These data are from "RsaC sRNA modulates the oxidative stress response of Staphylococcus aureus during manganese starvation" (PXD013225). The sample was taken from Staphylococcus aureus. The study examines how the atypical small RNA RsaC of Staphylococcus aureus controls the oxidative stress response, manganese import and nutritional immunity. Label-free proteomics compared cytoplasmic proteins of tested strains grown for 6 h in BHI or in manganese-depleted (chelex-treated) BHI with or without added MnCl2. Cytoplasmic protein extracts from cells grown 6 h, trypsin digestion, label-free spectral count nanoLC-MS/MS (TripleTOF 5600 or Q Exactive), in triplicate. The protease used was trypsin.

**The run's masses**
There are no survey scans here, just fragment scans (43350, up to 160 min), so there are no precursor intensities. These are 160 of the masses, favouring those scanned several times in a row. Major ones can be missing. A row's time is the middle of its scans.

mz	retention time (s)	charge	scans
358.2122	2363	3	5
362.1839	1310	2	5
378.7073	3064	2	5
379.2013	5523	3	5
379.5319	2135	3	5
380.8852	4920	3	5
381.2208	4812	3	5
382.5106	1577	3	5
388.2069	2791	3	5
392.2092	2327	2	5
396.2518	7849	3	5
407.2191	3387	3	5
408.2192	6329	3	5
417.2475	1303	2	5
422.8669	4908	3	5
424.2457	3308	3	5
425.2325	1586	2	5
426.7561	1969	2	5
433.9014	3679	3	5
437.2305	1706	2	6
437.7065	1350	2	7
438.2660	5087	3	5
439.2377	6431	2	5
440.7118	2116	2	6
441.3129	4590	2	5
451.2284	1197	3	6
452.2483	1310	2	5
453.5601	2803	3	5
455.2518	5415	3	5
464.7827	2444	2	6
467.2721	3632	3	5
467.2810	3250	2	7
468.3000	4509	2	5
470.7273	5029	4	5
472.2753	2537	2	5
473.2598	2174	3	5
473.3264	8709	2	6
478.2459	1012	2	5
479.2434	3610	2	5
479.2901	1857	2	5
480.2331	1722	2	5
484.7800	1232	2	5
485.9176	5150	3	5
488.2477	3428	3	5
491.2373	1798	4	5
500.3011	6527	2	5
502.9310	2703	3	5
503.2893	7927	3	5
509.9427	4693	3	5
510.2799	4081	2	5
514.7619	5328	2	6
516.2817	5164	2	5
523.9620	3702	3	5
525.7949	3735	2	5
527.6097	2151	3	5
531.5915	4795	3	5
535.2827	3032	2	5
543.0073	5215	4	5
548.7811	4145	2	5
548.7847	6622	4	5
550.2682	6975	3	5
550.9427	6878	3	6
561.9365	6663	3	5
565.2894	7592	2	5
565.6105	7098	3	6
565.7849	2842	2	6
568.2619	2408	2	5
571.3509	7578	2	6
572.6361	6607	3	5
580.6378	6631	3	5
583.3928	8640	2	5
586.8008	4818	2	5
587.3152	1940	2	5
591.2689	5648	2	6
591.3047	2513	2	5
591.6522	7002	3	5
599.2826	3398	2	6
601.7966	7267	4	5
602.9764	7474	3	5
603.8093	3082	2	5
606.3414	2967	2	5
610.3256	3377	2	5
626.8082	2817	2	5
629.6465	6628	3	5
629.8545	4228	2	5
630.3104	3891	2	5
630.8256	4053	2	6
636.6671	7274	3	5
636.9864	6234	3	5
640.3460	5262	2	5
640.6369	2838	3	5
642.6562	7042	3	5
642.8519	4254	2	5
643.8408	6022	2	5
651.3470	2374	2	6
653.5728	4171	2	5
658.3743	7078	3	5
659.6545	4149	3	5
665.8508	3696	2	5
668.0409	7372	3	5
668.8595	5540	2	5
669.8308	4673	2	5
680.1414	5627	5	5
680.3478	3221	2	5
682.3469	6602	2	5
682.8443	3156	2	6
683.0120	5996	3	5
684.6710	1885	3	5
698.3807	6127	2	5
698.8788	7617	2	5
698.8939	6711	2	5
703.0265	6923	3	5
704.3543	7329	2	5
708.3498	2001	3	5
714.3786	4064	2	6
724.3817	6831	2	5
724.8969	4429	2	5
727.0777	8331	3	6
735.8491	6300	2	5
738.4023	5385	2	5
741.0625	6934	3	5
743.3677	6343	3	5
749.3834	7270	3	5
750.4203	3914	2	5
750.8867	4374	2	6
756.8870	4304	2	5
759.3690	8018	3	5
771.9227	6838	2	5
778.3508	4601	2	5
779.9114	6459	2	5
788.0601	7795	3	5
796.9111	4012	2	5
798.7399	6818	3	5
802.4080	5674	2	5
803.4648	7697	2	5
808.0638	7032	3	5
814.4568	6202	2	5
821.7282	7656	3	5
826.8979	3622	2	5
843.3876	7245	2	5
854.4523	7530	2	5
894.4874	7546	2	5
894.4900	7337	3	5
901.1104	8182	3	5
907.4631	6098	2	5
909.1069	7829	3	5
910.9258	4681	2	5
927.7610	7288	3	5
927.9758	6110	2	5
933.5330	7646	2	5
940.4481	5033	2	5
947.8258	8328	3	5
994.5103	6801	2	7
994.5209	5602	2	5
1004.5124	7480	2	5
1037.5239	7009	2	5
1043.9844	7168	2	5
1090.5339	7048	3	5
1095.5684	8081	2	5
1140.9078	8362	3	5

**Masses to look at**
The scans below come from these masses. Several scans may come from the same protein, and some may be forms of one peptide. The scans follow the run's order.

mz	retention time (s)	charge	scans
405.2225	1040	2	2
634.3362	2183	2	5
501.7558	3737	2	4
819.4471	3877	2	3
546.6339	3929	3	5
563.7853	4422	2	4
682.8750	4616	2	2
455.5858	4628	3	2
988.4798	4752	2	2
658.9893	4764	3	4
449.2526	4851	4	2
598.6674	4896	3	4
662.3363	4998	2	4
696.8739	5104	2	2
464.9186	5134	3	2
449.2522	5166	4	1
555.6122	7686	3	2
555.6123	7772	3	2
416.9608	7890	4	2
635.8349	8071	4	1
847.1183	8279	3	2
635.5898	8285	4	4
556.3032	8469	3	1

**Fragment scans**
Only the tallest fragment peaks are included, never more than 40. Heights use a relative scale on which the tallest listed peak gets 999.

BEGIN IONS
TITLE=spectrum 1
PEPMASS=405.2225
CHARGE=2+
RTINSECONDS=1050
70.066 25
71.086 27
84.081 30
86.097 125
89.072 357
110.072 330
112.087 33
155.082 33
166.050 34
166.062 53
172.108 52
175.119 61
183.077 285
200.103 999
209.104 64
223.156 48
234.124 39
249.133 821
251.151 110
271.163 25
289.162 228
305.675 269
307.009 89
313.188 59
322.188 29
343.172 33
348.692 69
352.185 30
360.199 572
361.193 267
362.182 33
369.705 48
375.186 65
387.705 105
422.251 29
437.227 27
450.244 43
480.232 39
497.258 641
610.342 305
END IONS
Candidate peptides: {"AQIHAGGR": "secure"}
Protein: Succinate--CoA ligase [ADP-forming] subunit beta (sucC, P66871)
Peak identities: Imm-L/I at 86.097, Imm-H at 110.072, Imm-R-NH3 at 112.087, a2 at 172.108, y1 at 175.119, b2-NH3 at 183.077, b2 at 200.103, int(HA) at 209.104, int(IH-CO) at 223.156, y5++ at 249.133, int(IH) at 251.151, y3 at 289.162, y6++ at 305.675, b3 at 313.188, int(IHA) at 322.188, y4-NH3 at 343.172, y4 at 360.199, y7-NH3++ at 361.193, y7++ at 369.705, a4 at 422.251, b4 at 450.244, y5-NH3 at 480.232, y5 at 497.258, y6 at 610.342

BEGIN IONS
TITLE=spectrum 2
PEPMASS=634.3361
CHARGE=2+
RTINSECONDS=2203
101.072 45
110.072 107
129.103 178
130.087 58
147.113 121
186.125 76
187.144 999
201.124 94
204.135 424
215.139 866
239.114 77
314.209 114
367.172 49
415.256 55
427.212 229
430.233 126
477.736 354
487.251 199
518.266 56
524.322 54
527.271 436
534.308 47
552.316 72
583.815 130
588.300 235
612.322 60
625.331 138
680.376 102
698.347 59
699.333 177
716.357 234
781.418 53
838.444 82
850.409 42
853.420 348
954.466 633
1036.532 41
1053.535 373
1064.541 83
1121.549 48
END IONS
Candidate peptides: {"TLVTHQTGPEGK": "secure"}
Protein: Succinate--CoA ligase [ADP-forming] subunit beta (sucC, P66871)
Peak identities: Imm-Q at 101.072, Imm-H at 110.072, y1-H2O at 129.103, y1-NH3 at 130.087, y1 at 147.113, y2-H2O at 186.125, a2 at 187.144, int(VT) at 201.124, y2 at 204.135, b2 at 215.139, int(TH) at 239.114, b3 at 314.209, int(THQ) at 367.172, b4 at 415.256, y8++ at 427.212, y4 at 430.233, y9++ at 477.736, y5 at 487.251, y10-H2O++ at 518.266, a5 at 524.322, y10++ at 527.271, b5-H2O at 534.308, b5 at 552.316, y11++ at 583.815, y6 at 588.300, p-H2O++ at 625.331, b6 at 680.376, y7-H2O at 698.347, y7-NH3 at 699.333, y7 at 716.357, b7 at 781.418, b8 at 838.444, y8 at 853.420, y9 at 954.466, y10 at 1053.535, b10 at 1064.541, b11 at 1121.549

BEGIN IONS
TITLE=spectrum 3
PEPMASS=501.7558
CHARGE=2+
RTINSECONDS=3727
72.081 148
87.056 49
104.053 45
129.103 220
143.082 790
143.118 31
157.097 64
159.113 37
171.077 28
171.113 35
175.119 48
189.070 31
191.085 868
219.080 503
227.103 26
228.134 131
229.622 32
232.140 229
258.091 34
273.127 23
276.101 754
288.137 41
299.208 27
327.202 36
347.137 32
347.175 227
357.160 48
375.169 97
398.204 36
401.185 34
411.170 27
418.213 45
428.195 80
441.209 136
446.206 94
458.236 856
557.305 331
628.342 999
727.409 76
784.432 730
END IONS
Candidate peptides: {"SMGVAVPEGR": "secure"}
Protein: Succinate--CoA ligase [ADP-forming] subunit beta (sucC, P66871)
Peak identities: Imm-V at 72.081, Imm-M at 104.053, int(GV-CO) at 129.103, int(VA-CO) at 143.118, int(GV) at 157.097, int(VA) at 171.113, y1 at 175.119, int(MG) at 189.070, a2 at 191.085, b2 at 219.080, int(PE) at 227.103, int(GVA) at 228.134, y2 at 232.140, b3-H2O at 258.091, b3 at 276.101, int(MGV) at 288.137, int(GVAV) at 327.202, a4 at 347.175, b4-H2O at 357.160, b4 at 375.169, a5 at 418.213, b5-H2O at 428.195, y4-NH3 at 441.209, b5 at 446.206, y4 at 458.236, y5 at 557.305, y6 at 628.342, y7 at 727.409, y8 at 784.432

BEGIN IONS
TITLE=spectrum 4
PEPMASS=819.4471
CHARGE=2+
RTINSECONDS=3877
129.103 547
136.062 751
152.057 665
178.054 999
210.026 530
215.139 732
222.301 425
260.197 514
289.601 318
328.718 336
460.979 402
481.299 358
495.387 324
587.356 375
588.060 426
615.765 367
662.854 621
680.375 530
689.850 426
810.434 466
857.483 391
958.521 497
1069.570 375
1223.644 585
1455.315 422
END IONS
Relative to scan 2, the neutral mass is about 370.22 Da heavier. Shared peaks include scan 2's b2 and b6. Moved by the same mass, divided by the ion's charge: scan 2's y5 to 857.483 (y8 here), y6 to 958.521 (y9 here), y8 to 1223.644 (y11 here), y9++ to 662.854 (y12++ here).
Candidate peptides: {"TLVTHQTGPEGKEIK": "probable"}
Protein: Succinate--CoA ligase [ADP-forming] subunit beta (sucC, P66871)
Peak identities: y1-H2O at 129.103, b2 at 215.139, y2 at 260.197, y12++ at 662.854, b6 at 680.375, b13++ at 689.850, p-H2O++ at 810.434, y8 at 857.483, y9 at 958.521, y10-NH3 at 1069.570, y11 at 1223.644

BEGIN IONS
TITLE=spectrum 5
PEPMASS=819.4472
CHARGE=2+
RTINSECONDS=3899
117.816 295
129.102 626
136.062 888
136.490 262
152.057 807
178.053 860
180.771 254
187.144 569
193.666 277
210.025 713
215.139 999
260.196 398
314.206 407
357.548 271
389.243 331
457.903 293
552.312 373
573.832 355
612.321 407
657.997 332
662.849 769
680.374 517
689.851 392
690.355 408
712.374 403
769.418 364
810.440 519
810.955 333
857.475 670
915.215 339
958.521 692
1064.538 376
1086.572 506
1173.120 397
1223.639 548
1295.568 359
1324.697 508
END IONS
Same precursor as scan 4 and at about the same time. The peaks in common include that scan's b2, b6, b13++, y2, y8, y9, y11 and y12++.
Candidate peptides: {"TLVTHQTGPEGKEIK": "secure"}
Protein: Succinate--CoA ligase [ADP-forming] subunit beta (sucC, P66871)
Peak identities: y1-H2O at 129.102, a2 at 187.144, b2 at 215.139, y2 at 260.196, b3 at 314.206, y3 at 389.243, b5 at 552.312, y11++ at 612.321, y12++ at 662.849, b6 at 680.374, b13++ at 689.851, b13++ isotope at 690.355, y13++ at 712.374, p-H2O++ at 810.440, y8 at 857.475, y9 at 958.521, b10 at 1064.538, y10 at 1086.572, y11 at 1223.639, y12 at 1324.697

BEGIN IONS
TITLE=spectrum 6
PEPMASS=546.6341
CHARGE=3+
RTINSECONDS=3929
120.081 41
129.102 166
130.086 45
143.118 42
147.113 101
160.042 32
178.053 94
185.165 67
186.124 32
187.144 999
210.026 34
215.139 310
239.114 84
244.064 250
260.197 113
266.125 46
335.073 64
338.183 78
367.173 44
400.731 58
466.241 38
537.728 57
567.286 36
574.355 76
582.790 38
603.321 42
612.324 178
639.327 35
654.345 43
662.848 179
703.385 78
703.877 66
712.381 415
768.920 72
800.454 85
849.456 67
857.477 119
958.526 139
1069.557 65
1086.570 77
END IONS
Same neutral mass as scan 5, at another charge. Shared peaks include scan 5's b2, y2, y8, y9, y10, y11++, y12++ and y13++.
Candidate peptides: {"TLVTHQTGPEGKEIK": "secure"}
Protein: Succinate--CoA ligase [ADP-forming] subunit beta (sucC, P66871)
Peak identities: y1-H2O at 129.102, y1-NH3 at 130.086, y1 at 147.113, int(GK) at 186.124, a2 at 187.144, b2 at 215.139, int(TH) at 239.114, y2 at 260.197, int(HQ) at 266.125, int(VTH) at 338.183, int(THQ) at 367.173, y7++ at 400.731, int(VTHQ) at 466.241, y5 at 574.355, y11-H2O++ at 603.321, y11++ at 612.324, int(PEGKEI) at 654.345, y12++ at 662.848, y13-NH3++ at 703.877, y13++ at 712.381, y14++ at 768.920, y7 at 800.454, y8 at 857.477, y9 at 958.526, y10-NH3 at 1069.557, y10 at 1086.570

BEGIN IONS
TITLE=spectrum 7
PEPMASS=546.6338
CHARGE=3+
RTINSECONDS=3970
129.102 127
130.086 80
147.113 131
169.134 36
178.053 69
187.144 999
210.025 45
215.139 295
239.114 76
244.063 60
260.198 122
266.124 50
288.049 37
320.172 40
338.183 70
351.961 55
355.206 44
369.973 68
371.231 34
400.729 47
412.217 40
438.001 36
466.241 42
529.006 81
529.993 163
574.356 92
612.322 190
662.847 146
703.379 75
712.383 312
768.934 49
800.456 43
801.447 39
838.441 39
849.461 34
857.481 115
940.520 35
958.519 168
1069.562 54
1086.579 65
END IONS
The same neutral mass as scan 4, in a different charge state, but 2 min later. The peaks in common include that scan's b2, y2, y8, y9 and y12++.
Candidate peptides: {"TLVTHQTGPEGKEIK": "secure"}
Protein: Succinate--CoA ligase [ADP-forming] subunit beta (sucC, P66871)
Peak identities: y1-H2O at 129.102, y1-NH3 at 130.086, y1 at 147.113, a2 at 187.144, b2 at 215.139, int(TH) at 239.114, y2 at 260.198, int(HQ) at 266.124, int(VTH-H2O) at 320.172, int(VTH) at 338.183, y3-H2O at 371.231, y7++ at 400.729, int(PEGK) at 412.217, int(VTHQ) at 466.241, y5 at 574.356, y11++ at 612.322, y12++ at 662.847, y13-H2O++ at 703.379, y13++ at 712.383, y7 at 800.456, b8 at 838.441, y8 at 857.481, y9 at 958.519, y10-NH3 at 1069.562, y10 at 1086.579

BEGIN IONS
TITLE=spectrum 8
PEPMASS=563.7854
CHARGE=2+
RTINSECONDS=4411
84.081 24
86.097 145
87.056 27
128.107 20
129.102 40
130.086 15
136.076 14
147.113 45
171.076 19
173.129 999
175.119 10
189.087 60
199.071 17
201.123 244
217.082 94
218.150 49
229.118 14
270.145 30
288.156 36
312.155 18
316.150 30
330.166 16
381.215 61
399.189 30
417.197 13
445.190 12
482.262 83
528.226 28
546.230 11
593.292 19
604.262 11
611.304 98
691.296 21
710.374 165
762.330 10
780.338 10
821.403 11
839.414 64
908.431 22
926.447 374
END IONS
Candidate peptides: {"SLSEVETYAK": "secure"}
Protein: Succinate--CoA ligase [ADP-forming] subunit beta (sucC, P66871)
Peak identities: Imm-K-NH3 at 84.081, Imm-L/I at 86.097, y1-H2O at 129.102, y1-NH3 at 130.086, Imm-Y at 136.076, y1 at 147.113, a2 at 173.129, int(SE-CO) at 189.087, int(SE-H2O) at 199.071, b2 at 201.123, int(SE) at 217.082, y2 at 218.150, int(EV) at 229.118, b3-H2O at 270.145, b3 at 288.156, int(LSE-H2O) at 312.155, int(SEV) at 316.150, int(LSE) at 330.166, y3 at 381.215, b4-H2O at 399.189, b4 at 417.197, int(SEVE) at 445.190, y4 at 482.262, y5-H2O at 593.292, y5 at 611.304, y6 at 710.374, y7-H2O at 821.403, y7 at 839.414, y8-H2O at 908.431, y8 at 926.447

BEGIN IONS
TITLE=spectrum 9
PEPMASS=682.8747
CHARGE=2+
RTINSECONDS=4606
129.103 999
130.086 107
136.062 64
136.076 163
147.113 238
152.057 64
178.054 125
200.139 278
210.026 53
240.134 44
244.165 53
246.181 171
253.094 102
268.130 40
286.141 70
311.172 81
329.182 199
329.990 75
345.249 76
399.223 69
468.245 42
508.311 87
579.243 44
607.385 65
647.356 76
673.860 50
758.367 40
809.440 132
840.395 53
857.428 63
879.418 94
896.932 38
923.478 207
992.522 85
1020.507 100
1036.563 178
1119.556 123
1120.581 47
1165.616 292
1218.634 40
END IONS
Candidate peptides: {"AKELNSDVYVVK": "secure"}
Protein: Succinate--CoA ligase [ADP-forming] subunit beta (sucC, P66871)
Peak identities: y1-H2O at 129.103, y1-NH3 at 130.086, Imm-Y at 136.076, y1 at 147.113, b2 at 200.139, y2 at 246.181, b3-H2O at 311.172, b3 at 329.182, y3 at 345.249, y4 at 508.311, y5 at 607.385, y11++ at 647.356, p-H2O++ at 673.860, b7 at 758.367, y7 at 809.440, b8 at 857.428, y8 at 923.478, b9 at 1020.507, y9 at 1036.563, b10 at 1119.556, y10 at 1165.616, b11 at 1218.634

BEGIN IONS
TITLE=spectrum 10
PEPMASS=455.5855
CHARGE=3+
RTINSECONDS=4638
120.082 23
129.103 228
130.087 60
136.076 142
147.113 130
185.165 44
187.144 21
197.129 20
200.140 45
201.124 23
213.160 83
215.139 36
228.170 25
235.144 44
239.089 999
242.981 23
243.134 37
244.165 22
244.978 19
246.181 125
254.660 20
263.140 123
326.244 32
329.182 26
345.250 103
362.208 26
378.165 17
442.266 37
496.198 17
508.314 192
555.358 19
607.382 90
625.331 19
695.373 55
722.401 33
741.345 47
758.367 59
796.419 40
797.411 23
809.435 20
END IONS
The same neutral mass as scan 9, at another charge. Recurring here: scan 9's b3, b7, y1, y2, y3, y4, y5 and y7.
Candidate peptides: {"AKELNSDVYVVK": "secure"}
Protein: Succinate--CoA ligase [ADP-forming] subunit beta (sucC, P66871)
Peak identities: y1-H2O at 129.103, y1-NH3 at 130.087, Imm-Y at 136.076, y1 at 147.113, b2 at 200.140, y2-H2O at 228.170, y2 at 246.181, y4++ at 254.660, b3 at 329.182, y3 at 345.250, int(VYV) at 362.208, int(DVY) at 378.165, b4 at 442.266, y4 at 508.314, y5 at 607.382, b6-H2O at 625.331, y6 at 722.401, b7-NH3 at 741.345, b7 at 758.367, y7 at 809.435

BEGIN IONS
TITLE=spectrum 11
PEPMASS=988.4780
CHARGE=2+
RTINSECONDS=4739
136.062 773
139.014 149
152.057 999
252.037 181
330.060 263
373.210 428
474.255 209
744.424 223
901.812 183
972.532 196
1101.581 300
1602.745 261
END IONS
Candidate peptides: {"ASEEGGTEIEEVAAKTPEK picked at isotope +1": "probable"}
Protein: Succinate--CoA ligase [ADP-forming] subunit beta (sucC, P66871)
Peak identities: y3 at 373.210, y4 at 474.255, y7 at 744.424, y9 at 972.532, y10 at 1101.581, b16 at 1602.745

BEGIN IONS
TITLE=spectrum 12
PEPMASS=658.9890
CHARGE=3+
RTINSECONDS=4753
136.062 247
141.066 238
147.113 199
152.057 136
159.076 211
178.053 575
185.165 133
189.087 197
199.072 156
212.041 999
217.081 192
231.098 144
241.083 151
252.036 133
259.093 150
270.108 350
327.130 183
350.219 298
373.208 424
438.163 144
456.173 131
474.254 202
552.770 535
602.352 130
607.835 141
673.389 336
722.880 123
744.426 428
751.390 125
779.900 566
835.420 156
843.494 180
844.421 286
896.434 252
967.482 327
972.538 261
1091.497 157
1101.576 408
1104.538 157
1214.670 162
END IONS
Candidate peptides: {"ASEEGGTEIEEVAAKTPEK": "secure"}
Protein: Succinate--CoA ligase [ADP-forming] subunit beta (sucC, P66871)
Peak identities: b2-H2O at 141.066, y1 at 147.113, b2 at 159.076, int(SE-CO) at 189.087, int(SE-H2O) at 199.072, int(SE) at 217.081, int(TE) at 231.098, int(EE-H2O) at 241.083, int(EE) at 259.093, b3-H2O at 270.108, y3 at 373.208, b5-H2O at 456.173, y4 at 474.254, y5 at 602.352, y11++ at 607.835, y6 at 673.389, y13++ at 722.880, y7 at 744.426, y14++ at 751.390, y15++ at 779.900, y16-H2O++ at 835.420, y8 at 843.494, y16++ at 844.421, y9 at 972.538, y10 at 1101.576, y11 at 1214.670

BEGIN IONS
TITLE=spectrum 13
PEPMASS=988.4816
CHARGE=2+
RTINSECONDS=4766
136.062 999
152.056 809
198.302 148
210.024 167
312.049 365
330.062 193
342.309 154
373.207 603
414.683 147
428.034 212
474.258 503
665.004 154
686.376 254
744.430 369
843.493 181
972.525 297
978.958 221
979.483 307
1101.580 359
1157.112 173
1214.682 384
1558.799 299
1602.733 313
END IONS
Candidate peptides: {"ASEEGGTEIEEVAAKTPEK picked at isotope +1": "probable"}
Protein: Succinate--CoA ligase [ADP-forming] subunit beta (sucC, P66871)
Peak identities: y3 at 373.207, y4 at 474.258, y7 at 744.430, y8 at 843.493, y9 at 972.525, p-H2O++ at 978.958, p-NH3++ at 979.483, y10 at 1101.580, y11 at 1214.682, y15 at 1558.799, b16 at 1602.733

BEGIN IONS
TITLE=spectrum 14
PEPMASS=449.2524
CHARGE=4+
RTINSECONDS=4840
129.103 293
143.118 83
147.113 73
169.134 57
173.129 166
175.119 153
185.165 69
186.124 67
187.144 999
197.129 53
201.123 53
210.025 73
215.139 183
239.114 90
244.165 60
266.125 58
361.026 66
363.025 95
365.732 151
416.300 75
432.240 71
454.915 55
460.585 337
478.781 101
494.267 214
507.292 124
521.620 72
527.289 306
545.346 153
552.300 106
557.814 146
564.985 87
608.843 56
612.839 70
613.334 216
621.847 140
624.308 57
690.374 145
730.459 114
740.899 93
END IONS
Compared with scan 6, the neutral mass is about 156.10 Da heavier. The peaks in common include scan 6's b2. Moved by the same mass, divided by the ion's charge: scan 6's y2 to 416.300 (y3 here), y5 to 730.459 (y6 here), y7++ to 478.781 (y8++ here), y11++ to 690.374 (y12++ here), y12++ to 740.899 (y13++ here).
Candidate peptides: {"TLVTHQTGPEGKEIKR": "secure"}
Protein: Succinate--CoA ligase [ADP-forming] subunit beta (sucC, P66871)
Peak identities: int(VT-CO) at 173.129, y1 at 175.119, int(GK) at 186.124, a2 at 187.144, b2-H2O at 197.129, int(VT) at 201.123, b2 at 215.139, int(TH) at 239.114, int(HQ) at 266.125, y6++ at 365.732, y3 at 416.300, y12+++ at 460.585, y8++ at 478.781, y13+++ at 494.267, y9++ at 507.292, y14+++ at 527.289, y4 at 545.346, y10++ at 557.814, y15+++ at 564.985, y11-H2O++ at 612.839, y11-NH3++ at 613.334, y11++ at 621.847, y12++ at 690.374, y6 at 730.459, y13++ at 740.899

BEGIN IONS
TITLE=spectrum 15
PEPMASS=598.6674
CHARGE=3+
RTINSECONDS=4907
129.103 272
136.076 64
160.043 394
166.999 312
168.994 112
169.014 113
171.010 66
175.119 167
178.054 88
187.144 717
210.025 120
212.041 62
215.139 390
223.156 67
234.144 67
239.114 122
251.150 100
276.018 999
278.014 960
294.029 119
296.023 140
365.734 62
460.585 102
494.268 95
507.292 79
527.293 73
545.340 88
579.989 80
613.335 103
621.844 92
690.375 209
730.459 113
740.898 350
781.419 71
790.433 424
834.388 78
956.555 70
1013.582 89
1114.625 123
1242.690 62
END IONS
Same neutral mass as scan 14, at another charge. Recurring here: scan 14's y6, y6++, y9++, y11++, y12++, y13++, y13+++ and y14+++.
Candidate peptides: {"TLVTHQTGPEGKEIKR": "secure"}
Protein: Succinate--CoA ligase [ADP-forming] subunit beta (sucC, P66871)
Peak identities: y1 at 175.119, a2 at 187.144, b2 at 215.139, int(TH) at 239.114, y6++ at 365.734, y13+++ at 494.268, y9++ at 507.292, y14+++ at 527.293, y4 at 545.340, y11-NH3++ at 613.335, y11++ at 621.844, y12++ at 690.375, y6 at 730.459, y13++ at 740.898, b7 at 781.419, y14++ at 790.433, y8 at 956.555, y9 at 1013.582, y10 at 1114.625, y11 at 1242.690

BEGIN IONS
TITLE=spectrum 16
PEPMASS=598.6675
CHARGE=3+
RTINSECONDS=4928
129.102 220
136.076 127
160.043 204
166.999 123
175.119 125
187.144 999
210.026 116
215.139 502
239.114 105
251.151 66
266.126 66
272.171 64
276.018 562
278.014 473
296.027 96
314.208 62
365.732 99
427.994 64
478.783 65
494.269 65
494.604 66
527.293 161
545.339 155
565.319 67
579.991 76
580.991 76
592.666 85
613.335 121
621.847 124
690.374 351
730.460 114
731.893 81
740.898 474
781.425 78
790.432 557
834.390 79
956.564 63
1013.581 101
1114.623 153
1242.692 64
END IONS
Same neutral mass as scan 14, at another charge. The peaks in common include that scan's y6, y6++, y8++, y11++, y12++, y13++, y13+++ and y14+++.
Candidate peptides: {"TLVTHQTGPEGKEIKR": "secure"}
Protein: Succinate--CoA ligase [ADP-forming] subunit beta (sucC, P66871)
Peak identities: y1 at 175.119, a2 at 187.144, b2 at 215.139, int(TH) at 239.114, int(HQ) at 266.126, b3 at 314.208, y6++ at 365.732, y8++ at 478.783, y13+++ at 494.269, y13+++ isotope at 494.604, y14+++ at 527.293, y4 at 545.339, p-H2O+++ at 592.666, y11-NH3++ at 613.335, y11++ at 621.847, y12++ at 690.374, y6 at 730.460, y13-H2O++ at 731.893, y13++ at 740.898, b7 at 781.425, y14++ at 790.432, y8 at 956.564, y9 at 1013.581, y10 at 1114.623, y11 at 1242.692

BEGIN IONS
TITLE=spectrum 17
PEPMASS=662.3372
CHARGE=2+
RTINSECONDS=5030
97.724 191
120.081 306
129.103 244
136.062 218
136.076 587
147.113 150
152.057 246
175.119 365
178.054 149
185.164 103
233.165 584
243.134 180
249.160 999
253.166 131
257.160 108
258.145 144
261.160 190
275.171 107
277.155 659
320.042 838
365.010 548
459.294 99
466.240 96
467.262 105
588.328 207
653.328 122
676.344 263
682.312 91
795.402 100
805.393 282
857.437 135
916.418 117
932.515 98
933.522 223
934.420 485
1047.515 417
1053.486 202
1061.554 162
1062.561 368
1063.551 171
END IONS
Candidate peptides: {"LYIEEGC[Carbamidomethyl]AIQK": "secure"}
Protein: Succinate--CoA ligase [ADP-forming] subunit beta (sucC, P66871)
Peak identities: y1-H2O at 129.103, Imm-Y at 136.076, y1 at 147.113, int(IE) at 243.134, a2 at 249.160, y2-H2O at 257.160, y2-NH3 at 258.145, y2 at 275.171, b2 at 277.155, y4 at 459.294, p-H2O++ at 653.328, y6 at 676.344, y7 at 805.393, y8-H2O at 916.418, y9 at 1047.515

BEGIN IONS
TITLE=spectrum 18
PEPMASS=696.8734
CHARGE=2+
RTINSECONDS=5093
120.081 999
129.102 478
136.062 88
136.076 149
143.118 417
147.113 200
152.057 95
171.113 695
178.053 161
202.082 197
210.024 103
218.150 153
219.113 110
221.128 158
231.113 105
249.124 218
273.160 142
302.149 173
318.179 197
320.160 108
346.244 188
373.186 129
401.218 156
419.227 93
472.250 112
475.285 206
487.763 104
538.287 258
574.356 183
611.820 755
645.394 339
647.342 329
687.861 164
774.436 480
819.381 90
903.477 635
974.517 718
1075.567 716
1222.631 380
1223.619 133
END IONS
Candidate peptides: {"VAFTAEEAVEKAK": "secure"}
Protein: Succinate--CoA ligase [ADP-forming] subunit beta (sucC, P66871)
Peak identities: Imm-F at 120.081, y1-H2O at 129.102, a2 at 143.118, y1 at 147.113, b2 at 171.113, y2 at 218.150, int(AF) at 219.113, int(FT-CO) at 221.128, int(FT-H2O) at 231.113, int(FT) at 249.124, int(AFT-H2O) at 302.149, b3 at 318.179, int(AFT) at 320.160, y3 at 346.244, b4-H2O at 401.218, b4 at 419.227, b5-H2O at 472.250, y4 at 475.285, y9++ at 487.763, y10++ at 538.287, y5 at 574.356, y11++ at 611.820, y6 at 645.394, y12++ at 647.342, p-H2O++ at 687.861, y7 at 774.436, b8 at 819.381, y8 at 903.477, y9 at 974.517, y10 at 1075.567, y11 at 1222.631

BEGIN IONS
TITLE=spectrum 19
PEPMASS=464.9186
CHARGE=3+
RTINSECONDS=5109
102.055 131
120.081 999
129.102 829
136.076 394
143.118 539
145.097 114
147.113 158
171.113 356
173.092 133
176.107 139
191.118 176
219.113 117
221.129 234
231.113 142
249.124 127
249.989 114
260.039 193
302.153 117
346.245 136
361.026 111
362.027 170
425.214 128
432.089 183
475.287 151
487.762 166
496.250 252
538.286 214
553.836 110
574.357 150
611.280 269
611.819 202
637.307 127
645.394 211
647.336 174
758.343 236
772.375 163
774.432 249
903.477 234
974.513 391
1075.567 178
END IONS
The same neutral mass as scan 18, in a different charge state and at about the same time. Shared peaks include scan 18's y7, y8, y9, y9++, y10, y10++, y11++ and y12++.
Candidate peptides: {"VAFTAEEAVEKAK": "secure"}
Protein: Succinate--CoA ligase [ADP-forming] subunit beta (sucC, P66871)
Peak identities: Imm-E at 102.055, Imm-F at 120.081, y1-H2O at 129.102, a2 at 143.118, int(TA-CO) at 145.097, y1 at 147.113, b2 at 171.113, int(TA) at 173.092, int(AF-CO) at 191.118, int(AF) at 219.113, int(FT-CO) at 221.129, int(FT-H2O) at 231.113, int(FT) at 249.124, y3 at 346.245, y4 at 475.287, y9++ at 487.762, y10++ at 538.286, y5 at 574.357, y11++ at 611.819, y6 at 645.394, y12++ at 647.336, y7 at 774.432, y8 at 903.477, y9 at 974.513, y10 at 1075.567
Further peaks fit a co-eluting peptide: THNQGVFDAYSR, charge 3, m/z 465.55; its peaks: y3 at 425.214, y4 at 496.250, y5 at 611.280, b6 at 637.307, y6 at 758.343

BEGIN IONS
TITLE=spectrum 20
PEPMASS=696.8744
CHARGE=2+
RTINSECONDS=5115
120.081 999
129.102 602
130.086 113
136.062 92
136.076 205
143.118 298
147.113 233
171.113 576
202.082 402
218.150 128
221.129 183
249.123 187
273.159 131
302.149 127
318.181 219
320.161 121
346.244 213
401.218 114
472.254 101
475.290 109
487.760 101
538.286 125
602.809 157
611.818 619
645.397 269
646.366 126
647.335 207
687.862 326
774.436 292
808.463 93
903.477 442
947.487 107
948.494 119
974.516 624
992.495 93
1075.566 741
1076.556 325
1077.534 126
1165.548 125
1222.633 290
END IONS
The same neutral mass as scan 19, at another charge and at about the same time. Shared peaks include that scan's y7, y8, y9, y9++, y10, y10++, y11++ and y12++.
Candidate peptides: {"VAFTAEEAVEKAK": "secure"}
Protein: Succinate--CoA ligase [ADP-forming] subunit beta (sucC, P66871)
Peak identities: Imm-F at 120.081, y1-H2O at 129.102, y1-NH3 at 130.086, a2 at 143.118, y1 at 147.113, b2 at 171.113, y2 at 218.150, int(FT-CO) at 221.129, int(FT) at 249.123, int(AFT-H2O) at 302.149, b3 at 318.181, int(AFT) at 320.161, y3 at 346.244, b4-H2O at 401.218, b5-H2O at 472.254, y4 at 475.290, y9++ at 487.760, y10++ at 538.286, y11-H2O++ at 602.809, y11++ at 611.818, y6 at 645.397, y12++ at 647.335, p-H2O++ at 687.862, y7 at 774.436, y8 at 903.477, y9 at 974.516, y10 at 1075.566, y11 at 1222.633

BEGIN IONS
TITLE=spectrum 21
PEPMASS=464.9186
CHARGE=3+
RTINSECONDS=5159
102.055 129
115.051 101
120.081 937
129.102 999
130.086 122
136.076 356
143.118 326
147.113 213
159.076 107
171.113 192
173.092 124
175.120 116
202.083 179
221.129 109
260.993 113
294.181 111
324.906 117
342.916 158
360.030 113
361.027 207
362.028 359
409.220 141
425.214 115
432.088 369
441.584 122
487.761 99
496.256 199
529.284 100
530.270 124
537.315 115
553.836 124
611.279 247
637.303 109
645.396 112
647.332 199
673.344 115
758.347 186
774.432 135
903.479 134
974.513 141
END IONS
The same precursor as scan 19. The peaks in common include scan 19's b2, y1, y6, y7, y8, y9, y9++ and y12++.
Candidate peptides: {"VAFTAEEAVEKAK": "secure"}
Protein: Succinate--CoA ligase [ADP-forming] subunit beta (sucC, P66871)
Peak identities: Imm-E at 102.055, Imm-F at 120.081, y1-H2O at 129.102, y1-NH3 at 130.086, a2 at 143.118, y1 at 147.113, b2 at 171.113, y9++ at 487.761, y10-H2O++ at 529.284, y6 at 645.396, y12++ at 647.332, y7 at 774.432, y8 at 903.479, y9 at 974.513
Further peaks fit a co-eluting peptide: THNQGVFDAYSR, charge 3, m/z 465.55; its peaks: y1 at 175.120, y3 at 425.214, y5 at 611.279, b6 at 637.303, y6 at 758.347

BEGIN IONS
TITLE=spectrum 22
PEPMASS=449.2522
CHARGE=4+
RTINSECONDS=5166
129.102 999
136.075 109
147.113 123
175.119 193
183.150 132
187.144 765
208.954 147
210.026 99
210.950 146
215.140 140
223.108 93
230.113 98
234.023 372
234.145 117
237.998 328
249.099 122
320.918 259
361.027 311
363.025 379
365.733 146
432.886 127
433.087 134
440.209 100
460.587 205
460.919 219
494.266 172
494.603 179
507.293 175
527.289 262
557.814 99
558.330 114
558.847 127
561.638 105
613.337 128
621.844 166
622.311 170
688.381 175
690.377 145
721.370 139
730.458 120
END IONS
Same neutral mass as scan 15, at another charge, but 4 min later. Recurring here: scan 15's y1, y6, y6++, y9++, y11++, y12++, y13+++ and y14+++.
Candidate peptides: {"TLVTHQTGPEGKEIKR": "secure"}
Protein: Succinate--CoA ligase [ADP-forming] subunit beta (sucC, P66871)
Peak identities: y1 at 175.119, a2 at 187.144, b2 at 215.140, y6++ at 365.733, y12+++ at 460.587, y12+++ isotope at 460.919, y13+++ at 494.266, y13+++ isotope at 494.603, y9++ at 507.293, y14+++ at 527.289, y10++ at 557.814, y11-NH3++ at 613.337, y11++ at 621.844, y12++ at 690.377, y6 at 730.458

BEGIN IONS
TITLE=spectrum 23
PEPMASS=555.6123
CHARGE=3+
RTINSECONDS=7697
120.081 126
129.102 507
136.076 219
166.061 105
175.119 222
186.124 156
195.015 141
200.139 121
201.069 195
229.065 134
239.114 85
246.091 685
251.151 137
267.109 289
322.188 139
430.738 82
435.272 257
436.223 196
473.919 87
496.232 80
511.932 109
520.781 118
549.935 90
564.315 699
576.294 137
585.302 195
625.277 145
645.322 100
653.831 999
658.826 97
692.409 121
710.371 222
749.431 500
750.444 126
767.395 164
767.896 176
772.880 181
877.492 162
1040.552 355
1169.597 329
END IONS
Candidate peptides: {"MNIHEYQGKEIFR": "secure"}
Protein: Succinate--CoA ligase [ADP-forming] subunit beta (sucC, P66871)
Peak identities: Imm-F at 120.081, Imm-Y at 136.076, y1 at 175.119, int(GK) at 186.124, b2-NH3 at 229.065, int(HE-CO) at 239.114, b2 at 246.091, int(IH) at 251.151, int(HE) at 267.109, y2 at 322.188, y7-NH3++ at 430.738, y3 at 435.272, y10+++ at 436.223, y11+++ at 473.919, b4 at 496.232, y12+++ at 511.932, y8++ at 520.781, p-NH3+++ at 549.935, y4 at 564.315, y9-H2O++ at 576.294, y9++ at 585.302, b5 at 625.277, y10-NH3++ at 645.322, y10++ at 653.831, y5 at 692.409, y11++ at 710.371, y6 at 749.431, y12++ at 767.395, y12++ isotope at 767.896, y7 at 877.492, y8 at 1040.552, y9 at 1169.597

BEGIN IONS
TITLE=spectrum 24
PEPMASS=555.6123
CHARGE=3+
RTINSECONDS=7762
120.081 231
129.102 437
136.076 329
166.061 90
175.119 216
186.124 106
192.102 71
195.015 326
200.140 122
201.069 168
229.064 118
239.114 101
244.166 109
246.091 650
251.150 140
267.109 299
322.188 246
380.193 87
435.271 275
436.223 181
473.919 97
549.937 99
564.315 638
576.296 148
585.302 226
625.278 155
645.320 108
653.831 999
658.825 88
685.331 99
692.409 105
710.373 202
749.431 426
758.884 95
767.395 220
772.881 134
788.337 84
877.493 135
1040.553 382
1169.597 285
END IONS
The same precursor as scan 23. The peaks in common include scan 23's y8, y9, y9++, y10++, y10+++, y11++, y11+++ and y12++.
Candidate peptides: {"MNIHEYQGKEIFR": "secure"}
Protein: Succinate--CoA ligase [ADP-forming] subunit beta (sucC, P66871)
Peak identities: Imm-F at 120.081, Imm-Y at 136.076, y1 at 175.119, int(GK) at 186.124, b2-NH3 at 229.064, int(HE-CO) at 239.114, b2 at 246.091, int(IH) at 251.150, int(HE) at 267.109, y2 at 322.188, int(IHE) at 380.193, y3 at 435.271, y10+++ at 436.223, y11+++ at 473.919, p-NH3+++ at 549.937, y4 at 564.315, y9-H2O++ at 576.296, y9++ at 585.302, b5 at 625.278, y10-NH3++ at 645.320, y10++ at 653.831, y5 at 692.409, y11++ at 710.373, y6 at 749.431, y12-NH3++ at 758.884, y12++ at 767.395, b6 at 788.337, y7 at 877.493, y8 at 1040.553, y9 at 1169.597

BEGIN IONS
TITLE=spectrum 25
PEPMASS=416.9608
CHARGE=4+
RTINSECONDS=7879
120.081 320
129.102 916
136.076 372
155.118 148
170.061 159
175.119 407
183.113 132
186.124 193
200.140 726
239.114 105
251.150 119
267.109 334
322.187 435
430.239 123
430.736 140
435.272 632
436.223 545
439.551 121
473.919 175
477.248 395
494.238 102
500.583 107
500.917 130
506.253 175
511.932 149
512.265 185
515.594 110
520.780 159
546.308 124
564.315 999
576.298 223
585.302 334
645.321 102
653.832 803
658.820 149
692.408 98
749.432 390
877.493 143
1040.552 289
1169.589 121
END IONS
The same neutral mass as scan 23, in a different charge state, but 3 min later. Recurring here: that scan's y8, y8++, y9, y9++, y10++, y10+++, y11+++ and y12+++.
Candidate peptides: {"MNIHEYQGKEIFR": "secure"}
Protein: Succinate--CoA ligase [ADP-forming] subunit beta (sucC, P66871)
Peak identities: Imm-F at 120.081, Imm-Y at 136.076, y1 at 175.119, int(GK) at 186.124, int(HE-CO) at 239.114, int(IH) at 251.150, int(HE) at 267.109, y2 at 322.187, y7-H2O++ at 430.239, y7-NH3++ at 430.736, y3 at 435.272, y10+++ at 436.223, y11+++ at 473.919, int(YQGK) at 477.248, int(NIHE) at 494.238, y12+++ at 511.932, y8-NH3++ at 512.265, y8++ at 520.780, y4-H2O at 546.308, y4 at 564.315, y9-H2O++ at 576.298, y9++ at 585.302, y10-NH3++ at 645.321, y10++ at 653.832, y5 at 692.408, y6 at 749.432, y7 at 877.493, y8 at 1040.552, y9 at 1169.589

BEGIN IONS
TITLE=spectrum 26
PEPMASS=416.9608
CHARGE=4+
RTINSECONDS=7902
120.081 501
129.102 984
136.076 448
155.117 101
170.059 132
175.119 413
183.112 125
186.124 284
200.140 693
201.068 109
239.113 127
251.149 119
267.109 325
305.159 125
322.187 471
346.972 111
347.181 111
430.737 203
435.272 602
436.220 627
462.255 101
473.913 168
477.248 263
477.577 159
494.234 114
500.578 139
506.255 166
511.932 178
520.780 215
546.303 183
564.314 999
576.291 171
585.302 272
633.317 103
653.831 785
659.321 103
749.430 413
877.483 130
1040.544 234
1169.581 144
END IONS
The same precursor as scan 25 and at about the same time. Recurring here: that scan's y8, y8++, y9, y9++, y10++, y10+++, y11+++ and y12+++.
Candidate peptides: {"MNIHEYQGKEIFR": "secure"}
Protein: Succinate--CoA ligase [ADP-forming] subunit beta (sucC, P66871)
Peak identities: Imm-F at 120.081, Imm-Y at 136.076, y1 at 175.119, int(GK) at 186.124, int(HE-CO) at 239.113, int(IH) at 251.149, int(HE) at 267.109, y2-NH3 at 305.159, y2 at 322.187, y7-NH3++ at 430.737, y3 at 435.272, y10+++ at 436.220, y11+++ at 473.913, int(YQGK) at 477.248, int(NIHE) at 494.234, y12+++ at 511.932, y8++ at 520.780, y4-H2O at 546.303, y4 at 564.314, y9-H2O++ at 576.291, y9++ at 585.302, y10++ at 653.831, y6 at 749.430, y7 at 877.483, y8 at 1040.544, y9 at 1169.581

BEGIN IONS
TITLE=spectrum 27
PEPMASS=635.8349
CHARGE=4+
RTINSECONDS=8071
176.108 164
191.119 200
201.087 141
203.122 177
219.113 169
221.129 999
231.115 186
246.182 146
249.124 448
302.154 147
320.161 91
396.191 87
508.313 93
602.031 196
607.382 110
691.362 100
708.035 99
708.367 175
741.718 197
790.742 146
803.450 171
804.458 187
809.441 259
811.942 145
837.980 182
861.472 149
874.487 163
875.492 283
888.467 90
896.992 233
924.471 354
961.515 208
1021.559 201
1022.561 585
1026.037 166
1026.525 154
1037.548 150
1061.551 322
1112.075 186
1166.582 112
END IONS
Relative to scan 9, this peptide measures about 1175.58 Da heavier. The peaks in common include that scan's y2, y4, y5 and y7.
Candidate peptides: {"VAFTAEEAVEKAKELN[Deamidated]SDVYVVK": "secure"}
Protein: Succinate--CoA ligase [ADP-forming] subunit beta (sucC, P66871)
Peak identities: y2 at 246.182, int(AFT) at 320.161, y4 at 508.313, y5 at 607.382, y19+++ at 708.035, y19+++ isotope at 708.367, y20+++ at 741.718, y21+++ at 790.742, y7 at 809.441, y14++ at 811.942, y15++ at 861.472, y16-NH3++ at 888.467, y16++ at 896.992, y8 at 924.471, y17++ at 961.515, y18++ at 1026.037, y9 at 1037.548, y19++ at 1061.551, y20++ at 1112.075, y10 at 1166.582

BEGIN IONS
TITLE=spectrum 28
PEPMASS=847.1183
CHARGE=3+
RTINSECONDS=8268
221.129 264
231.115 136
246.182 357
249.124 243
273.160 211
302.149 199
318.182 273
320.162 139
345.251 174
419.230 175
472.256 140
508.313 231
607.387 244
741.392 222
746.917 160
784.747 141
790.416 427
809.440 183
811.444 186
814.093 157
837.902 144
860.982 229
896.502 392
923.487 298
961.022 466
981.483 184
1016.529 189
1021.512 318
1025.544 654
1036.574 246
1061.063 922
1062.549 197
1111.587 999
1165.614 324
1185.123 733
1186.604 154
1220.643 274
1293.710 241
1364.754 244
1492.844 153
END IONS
Against scan 27, this peptide measures about 0.98 Da lighter. Recurring here: scan 27's y2, y4, y5 and y7. Moved by the same mass, divided by the ion's charge: that scan's y8 to 923.487, y9 to 1036.574, y10 to 1165.614, y14++ to 811.444, y15++ to 860.982.
Candidate peptides: {"VAFTAEEAVEKAKELNSDVYVVK": "secure"}
Protein: Succinate--CoA ligase [ADP-forming] subunit beta (sucC, P66871)
Peak identities: int(FT-CO) at 221.129, int(FT-H2O) at 231.115, y2 at 246.182, int(FT) at 249.124, int(AFT-H2O) at 302.149, b3 at 318.182, int(AFT) at 320.162, y3 at 345.251, b4 at 419.230, b5-H2O at 472.256, y4 at 508.313, y5 at 607.387, y20+++ at 741.392, y13++ at 746.917, y21+++ at 790.416, y7 at 809.440, y14++ at 811.444, y22+++ at 814.093, y15++ at 860.982, y16++ at 896.502, y8 at 923.487, y17++ at 961.022, b19++ at 1016.529, y18++ at 1025.544, y9 at 1036.574, y19++ at 1061.063, y20++ at 1111.587, y10 at 1165.614, y21++ at 1185.123, y22++ at 1220.643, y11 at 1293.710, y12 at 1364.754, y13 at 1492.844

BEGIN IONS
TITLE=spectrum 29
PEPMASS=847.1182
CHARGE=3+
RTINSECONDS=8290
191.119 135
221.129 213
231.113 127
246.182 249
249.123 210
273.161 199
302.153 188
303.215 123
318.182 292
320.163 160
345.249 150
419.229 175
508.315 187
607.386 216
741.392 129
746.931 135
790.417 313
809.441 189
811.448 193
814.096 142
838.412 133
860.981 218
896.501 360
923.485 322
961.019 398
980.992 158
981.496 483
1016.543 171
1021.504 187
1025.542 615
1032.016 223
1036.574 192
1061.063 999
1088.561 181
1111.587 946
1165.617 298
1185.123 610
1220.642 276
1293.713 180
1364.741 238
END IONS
The same precursor as scan 28 and at about the same time. The peaks in common include that scan's y18++, y19++, y20++, y20+++, y21++, y21+++, y22++ and y22+++.
Candidate peptides: {"VAFTAEEAVEKAKELNSDVYVVK": "secure"}
Protein: Succinate--CoA ligase [ADP-forming] subunit beta (sucC, P66871)
Peak identities: int(FT-CO) at 221.129, int(FT-H2O) at 231.113, y2 at 246.182, int(FT) at 249.123, int(AFT-H2O) at 302.153, b3 at 318.182, int(AFT) at 320.163, y3 at 345.249, b4 at 419.229, y4 at 508.315, y5 at 607.386, y20+++ at 741.392, y13++ at 746.931, y21+++ at 790.417, y7 at 809.441, y14++ at 811.448, y22+++ at 814.096, y15++ at 860.981, y16++ at 896.501, y8 at 923.485, y17++ at 961.019, y18-H2O++ at 1016.543, y18++ at 1025.542, y9 at 1036.574, y19++ at 1061.063, y20++ at 1111.587, y10 at 1165.617, y21++ at 1185.123, y22++ at 1220.642, y11 at 1293.713, y12 at 1364.741

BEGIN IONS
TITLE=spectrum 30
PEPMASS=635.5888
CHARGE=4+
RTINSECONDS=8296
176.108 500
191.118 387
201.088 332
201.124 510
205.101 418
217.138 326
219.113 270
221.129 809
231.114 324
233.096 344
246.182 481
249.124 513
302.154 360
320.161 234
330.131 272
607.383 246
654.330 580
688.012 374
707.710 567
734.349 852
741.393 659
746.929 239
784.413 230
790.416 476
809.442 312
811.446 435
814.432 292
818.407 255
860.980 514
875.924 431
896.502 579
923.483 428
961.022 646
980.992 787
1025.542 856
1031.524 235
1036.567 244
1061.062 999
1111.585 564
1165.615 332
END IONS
The same neutral mass as scan 29, in a different charge state and at about the same time. Recurring here: that scan's y15++, y16++, y17++, y18++, y19++, y20++, y20+++ and y21+++.
Candidate peptides: {"VAFTAEEAVEKAKELNSDVYVVK": "secure"}
Protein: Succinate--CoA ligase [ADP-forming] subunit beta (sucC, P66871)
Peak identities: int(AF-CO) at 191.118, int(AE) at 201.088, int(AF) at 219.113, int(FT-CO) at 221.129, int(FT-H2O) at 231.114, y2 at 246.182, int(FT) at 249.124, int(AFT) at 320.161, int(AEE) at 330.131, y5 at 607.383, y19+++ at 707.710, y20+++ at 741.393, y13++ at 746.929, y21+++ at 790.416, y7 at 809.442, y14++ at 811.446, y15++ at 860.980, y16++ at 896.502, y8 at 923.483, y17++ at 961.022, y18++ at 1025.542, y9 at 1036.567, y19++ at 1061.062, y20++ at 1111.585, y10 at 1165.615

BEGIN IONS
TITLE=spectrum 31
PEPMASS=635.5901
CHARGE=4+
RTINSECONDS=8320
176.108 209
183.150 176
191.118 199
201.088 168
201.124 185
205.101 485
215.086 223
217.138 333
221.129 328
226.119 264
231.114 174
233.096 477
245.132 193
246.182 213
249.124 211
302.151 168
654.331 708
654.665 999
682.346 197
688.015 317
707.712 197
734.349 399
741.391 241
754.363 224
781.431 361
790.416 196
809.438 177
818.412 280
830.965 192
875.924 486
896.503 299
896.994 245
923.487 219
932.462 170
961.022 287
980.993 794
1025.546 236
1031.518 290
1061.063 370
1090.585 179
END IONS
The same neutral mass as scan 29, at another charge. Shared peaks include scan 29's y7, y8, y16++, y17++, y18++, y19++, y20+++ and y21+++.
Candidate peptides: {"VAFTAEEAVEKAKELNSDVYVVK": "probable"}
Protein: Succinate--CoA ligase [ADP-forming] subunit beta (sucC, P66871)
Peak identities: y2 at 246.182, y19+++ at 707.712, y20+++ at 741.391, y21+++ at 790.416, y7 at 809.438, y16++ at 896.503, y8 at 923.487, y17++ at 961.022, y18++ at 1025.546, y19++ at 1061.063

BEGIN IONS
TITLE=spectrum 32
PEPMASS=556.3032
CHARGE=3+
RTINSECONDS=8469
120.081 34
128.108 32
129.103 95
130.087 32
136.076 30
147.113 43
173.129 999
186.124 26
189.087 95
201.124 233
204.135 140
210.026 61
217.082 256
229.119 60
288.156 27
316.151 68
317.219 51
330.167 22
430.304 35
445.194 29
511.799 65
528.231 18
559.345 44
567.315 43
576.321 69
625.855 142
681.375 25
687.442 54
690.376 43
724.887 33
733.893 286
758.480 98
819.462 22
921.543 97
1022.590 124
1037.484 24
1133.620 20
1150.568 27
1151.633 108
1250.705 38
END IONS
Against scan 8, this peptide measures about 540.33 Da heavier. The peaks in common include scan 8's b2, b3 and y1. Moved by the same mass: that scan's y2 to 758.480 (y7 here), y3 to 921.543 (y8 here), y4 to 1022.590 (y9 here), y5 to 1151.633 (y10 here), y6 to 1250.705 (y11 here).
Candidate peptides: {"SLSEVETYAKELLGK": "secure"}
Protein: Succinate--CoA ligase [ADP-forming] subunit beta (sucC, P66871)
Peak identities: y1-H2O at 129.103, y1-NH3 at 130.087, Imm-Y at 136.076, y1 at 147.113, a2 at 173.129, y2-H2O at 186.124, int(SE-CO) at 189.087, b2 at 201.124, y2 at 204.135, int(SE) at 217.082, int(EV) at 229.119, b3 at 288.156, int(SEV) at 316.151, y3 at 317.219, int(LSE) at 330.167, y4 at 430.304, int(SEVE) at 445.194, y9++ at 511.799, y5 at 559.345, y10-H2O++ at 567.315, y10++ at 576.321, y11++ at 625.855, y12-H2O++ at 681.375, y6 at 687.442, y12++ at 690.376, y13-H2O++ at 724.887, y13++ at 733.893, y7 at 758.480, y8 at 921.543, y9 at 1022.590, y10-H2O at 1133.620, y10 at 1151.633, y11 at 1250.705

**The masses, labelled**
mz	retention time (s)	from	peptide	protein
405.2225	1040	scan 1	AQIHAGGR	sucC
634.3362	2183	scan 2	TLVTHQTGPEGK	sucC
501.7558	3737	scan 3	SMGVAVPEGR	sucC
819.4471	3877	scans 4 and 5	TLVTHQTGPEGKEIK	sucC
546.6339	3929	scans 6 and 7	TLVTHQTGPEGKEIK	sucC
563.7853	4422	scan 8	SLSEVETYAK	sucC
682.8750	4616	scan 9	AKELNSDVYVVK	sucC
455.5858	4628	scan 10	AKELNSDVYVVK	sucC
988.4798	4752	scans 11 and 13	ASEEGGTEIEEVAAKTPEK picked at isotope +1	sucC
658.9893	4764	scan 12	ASEEGGTEIEEVAAKTPEK	sucC
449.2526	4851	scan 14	TLVTHQTGPEGKEIKR	sucC
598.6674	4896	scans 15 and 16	TLVTHQTGPEGKEIKR	sucC
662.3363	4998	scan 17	LYIEEGC[Carbamidomethyl]AIQK	sucC
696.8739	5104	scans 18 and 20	VAFTAEEAVEKAK	sucC
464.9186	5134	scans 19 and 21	VAFTAEEAVEKAK	sucC
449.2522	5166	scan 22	TLVTHQTGPEGKEIKR	sucC
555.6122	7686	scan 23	MNIHEYQGKEIFR	sucC
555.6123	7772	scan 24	MNIHEYQGKEIFR	sucC
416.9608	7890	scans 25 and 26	MNIHEYQGKEIFR	sucC
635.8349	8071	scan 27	VAFTAEEAVEKAKELN[Deamidated]SDVYVVK	sucC
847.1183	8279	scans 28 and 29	VAFTAEEAVEKAKELNSDVYVVK	sucC
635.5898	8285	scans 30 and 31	VAFTAEEAVEKAKELNSDVYVVK	sucC
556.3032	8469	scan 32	SLSEVETYAKELLGK	sucC

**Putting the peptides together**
- Scans 1, 2, 3, 4, 5, 6, 7, 8, 9, 10, 11, 12, 13, 14, 15, 16, 17, 18, 19, 20, 21, 22, 23, 24, 25, 26, 27, 28, 29, 30, 31 and 32: 13 peptides of Succinate--CoA ligase [ADP-forming] subunit beta (sucC, P66871). These scans cover residues 1-54, 65-106 and 125-143 of its 388 residues.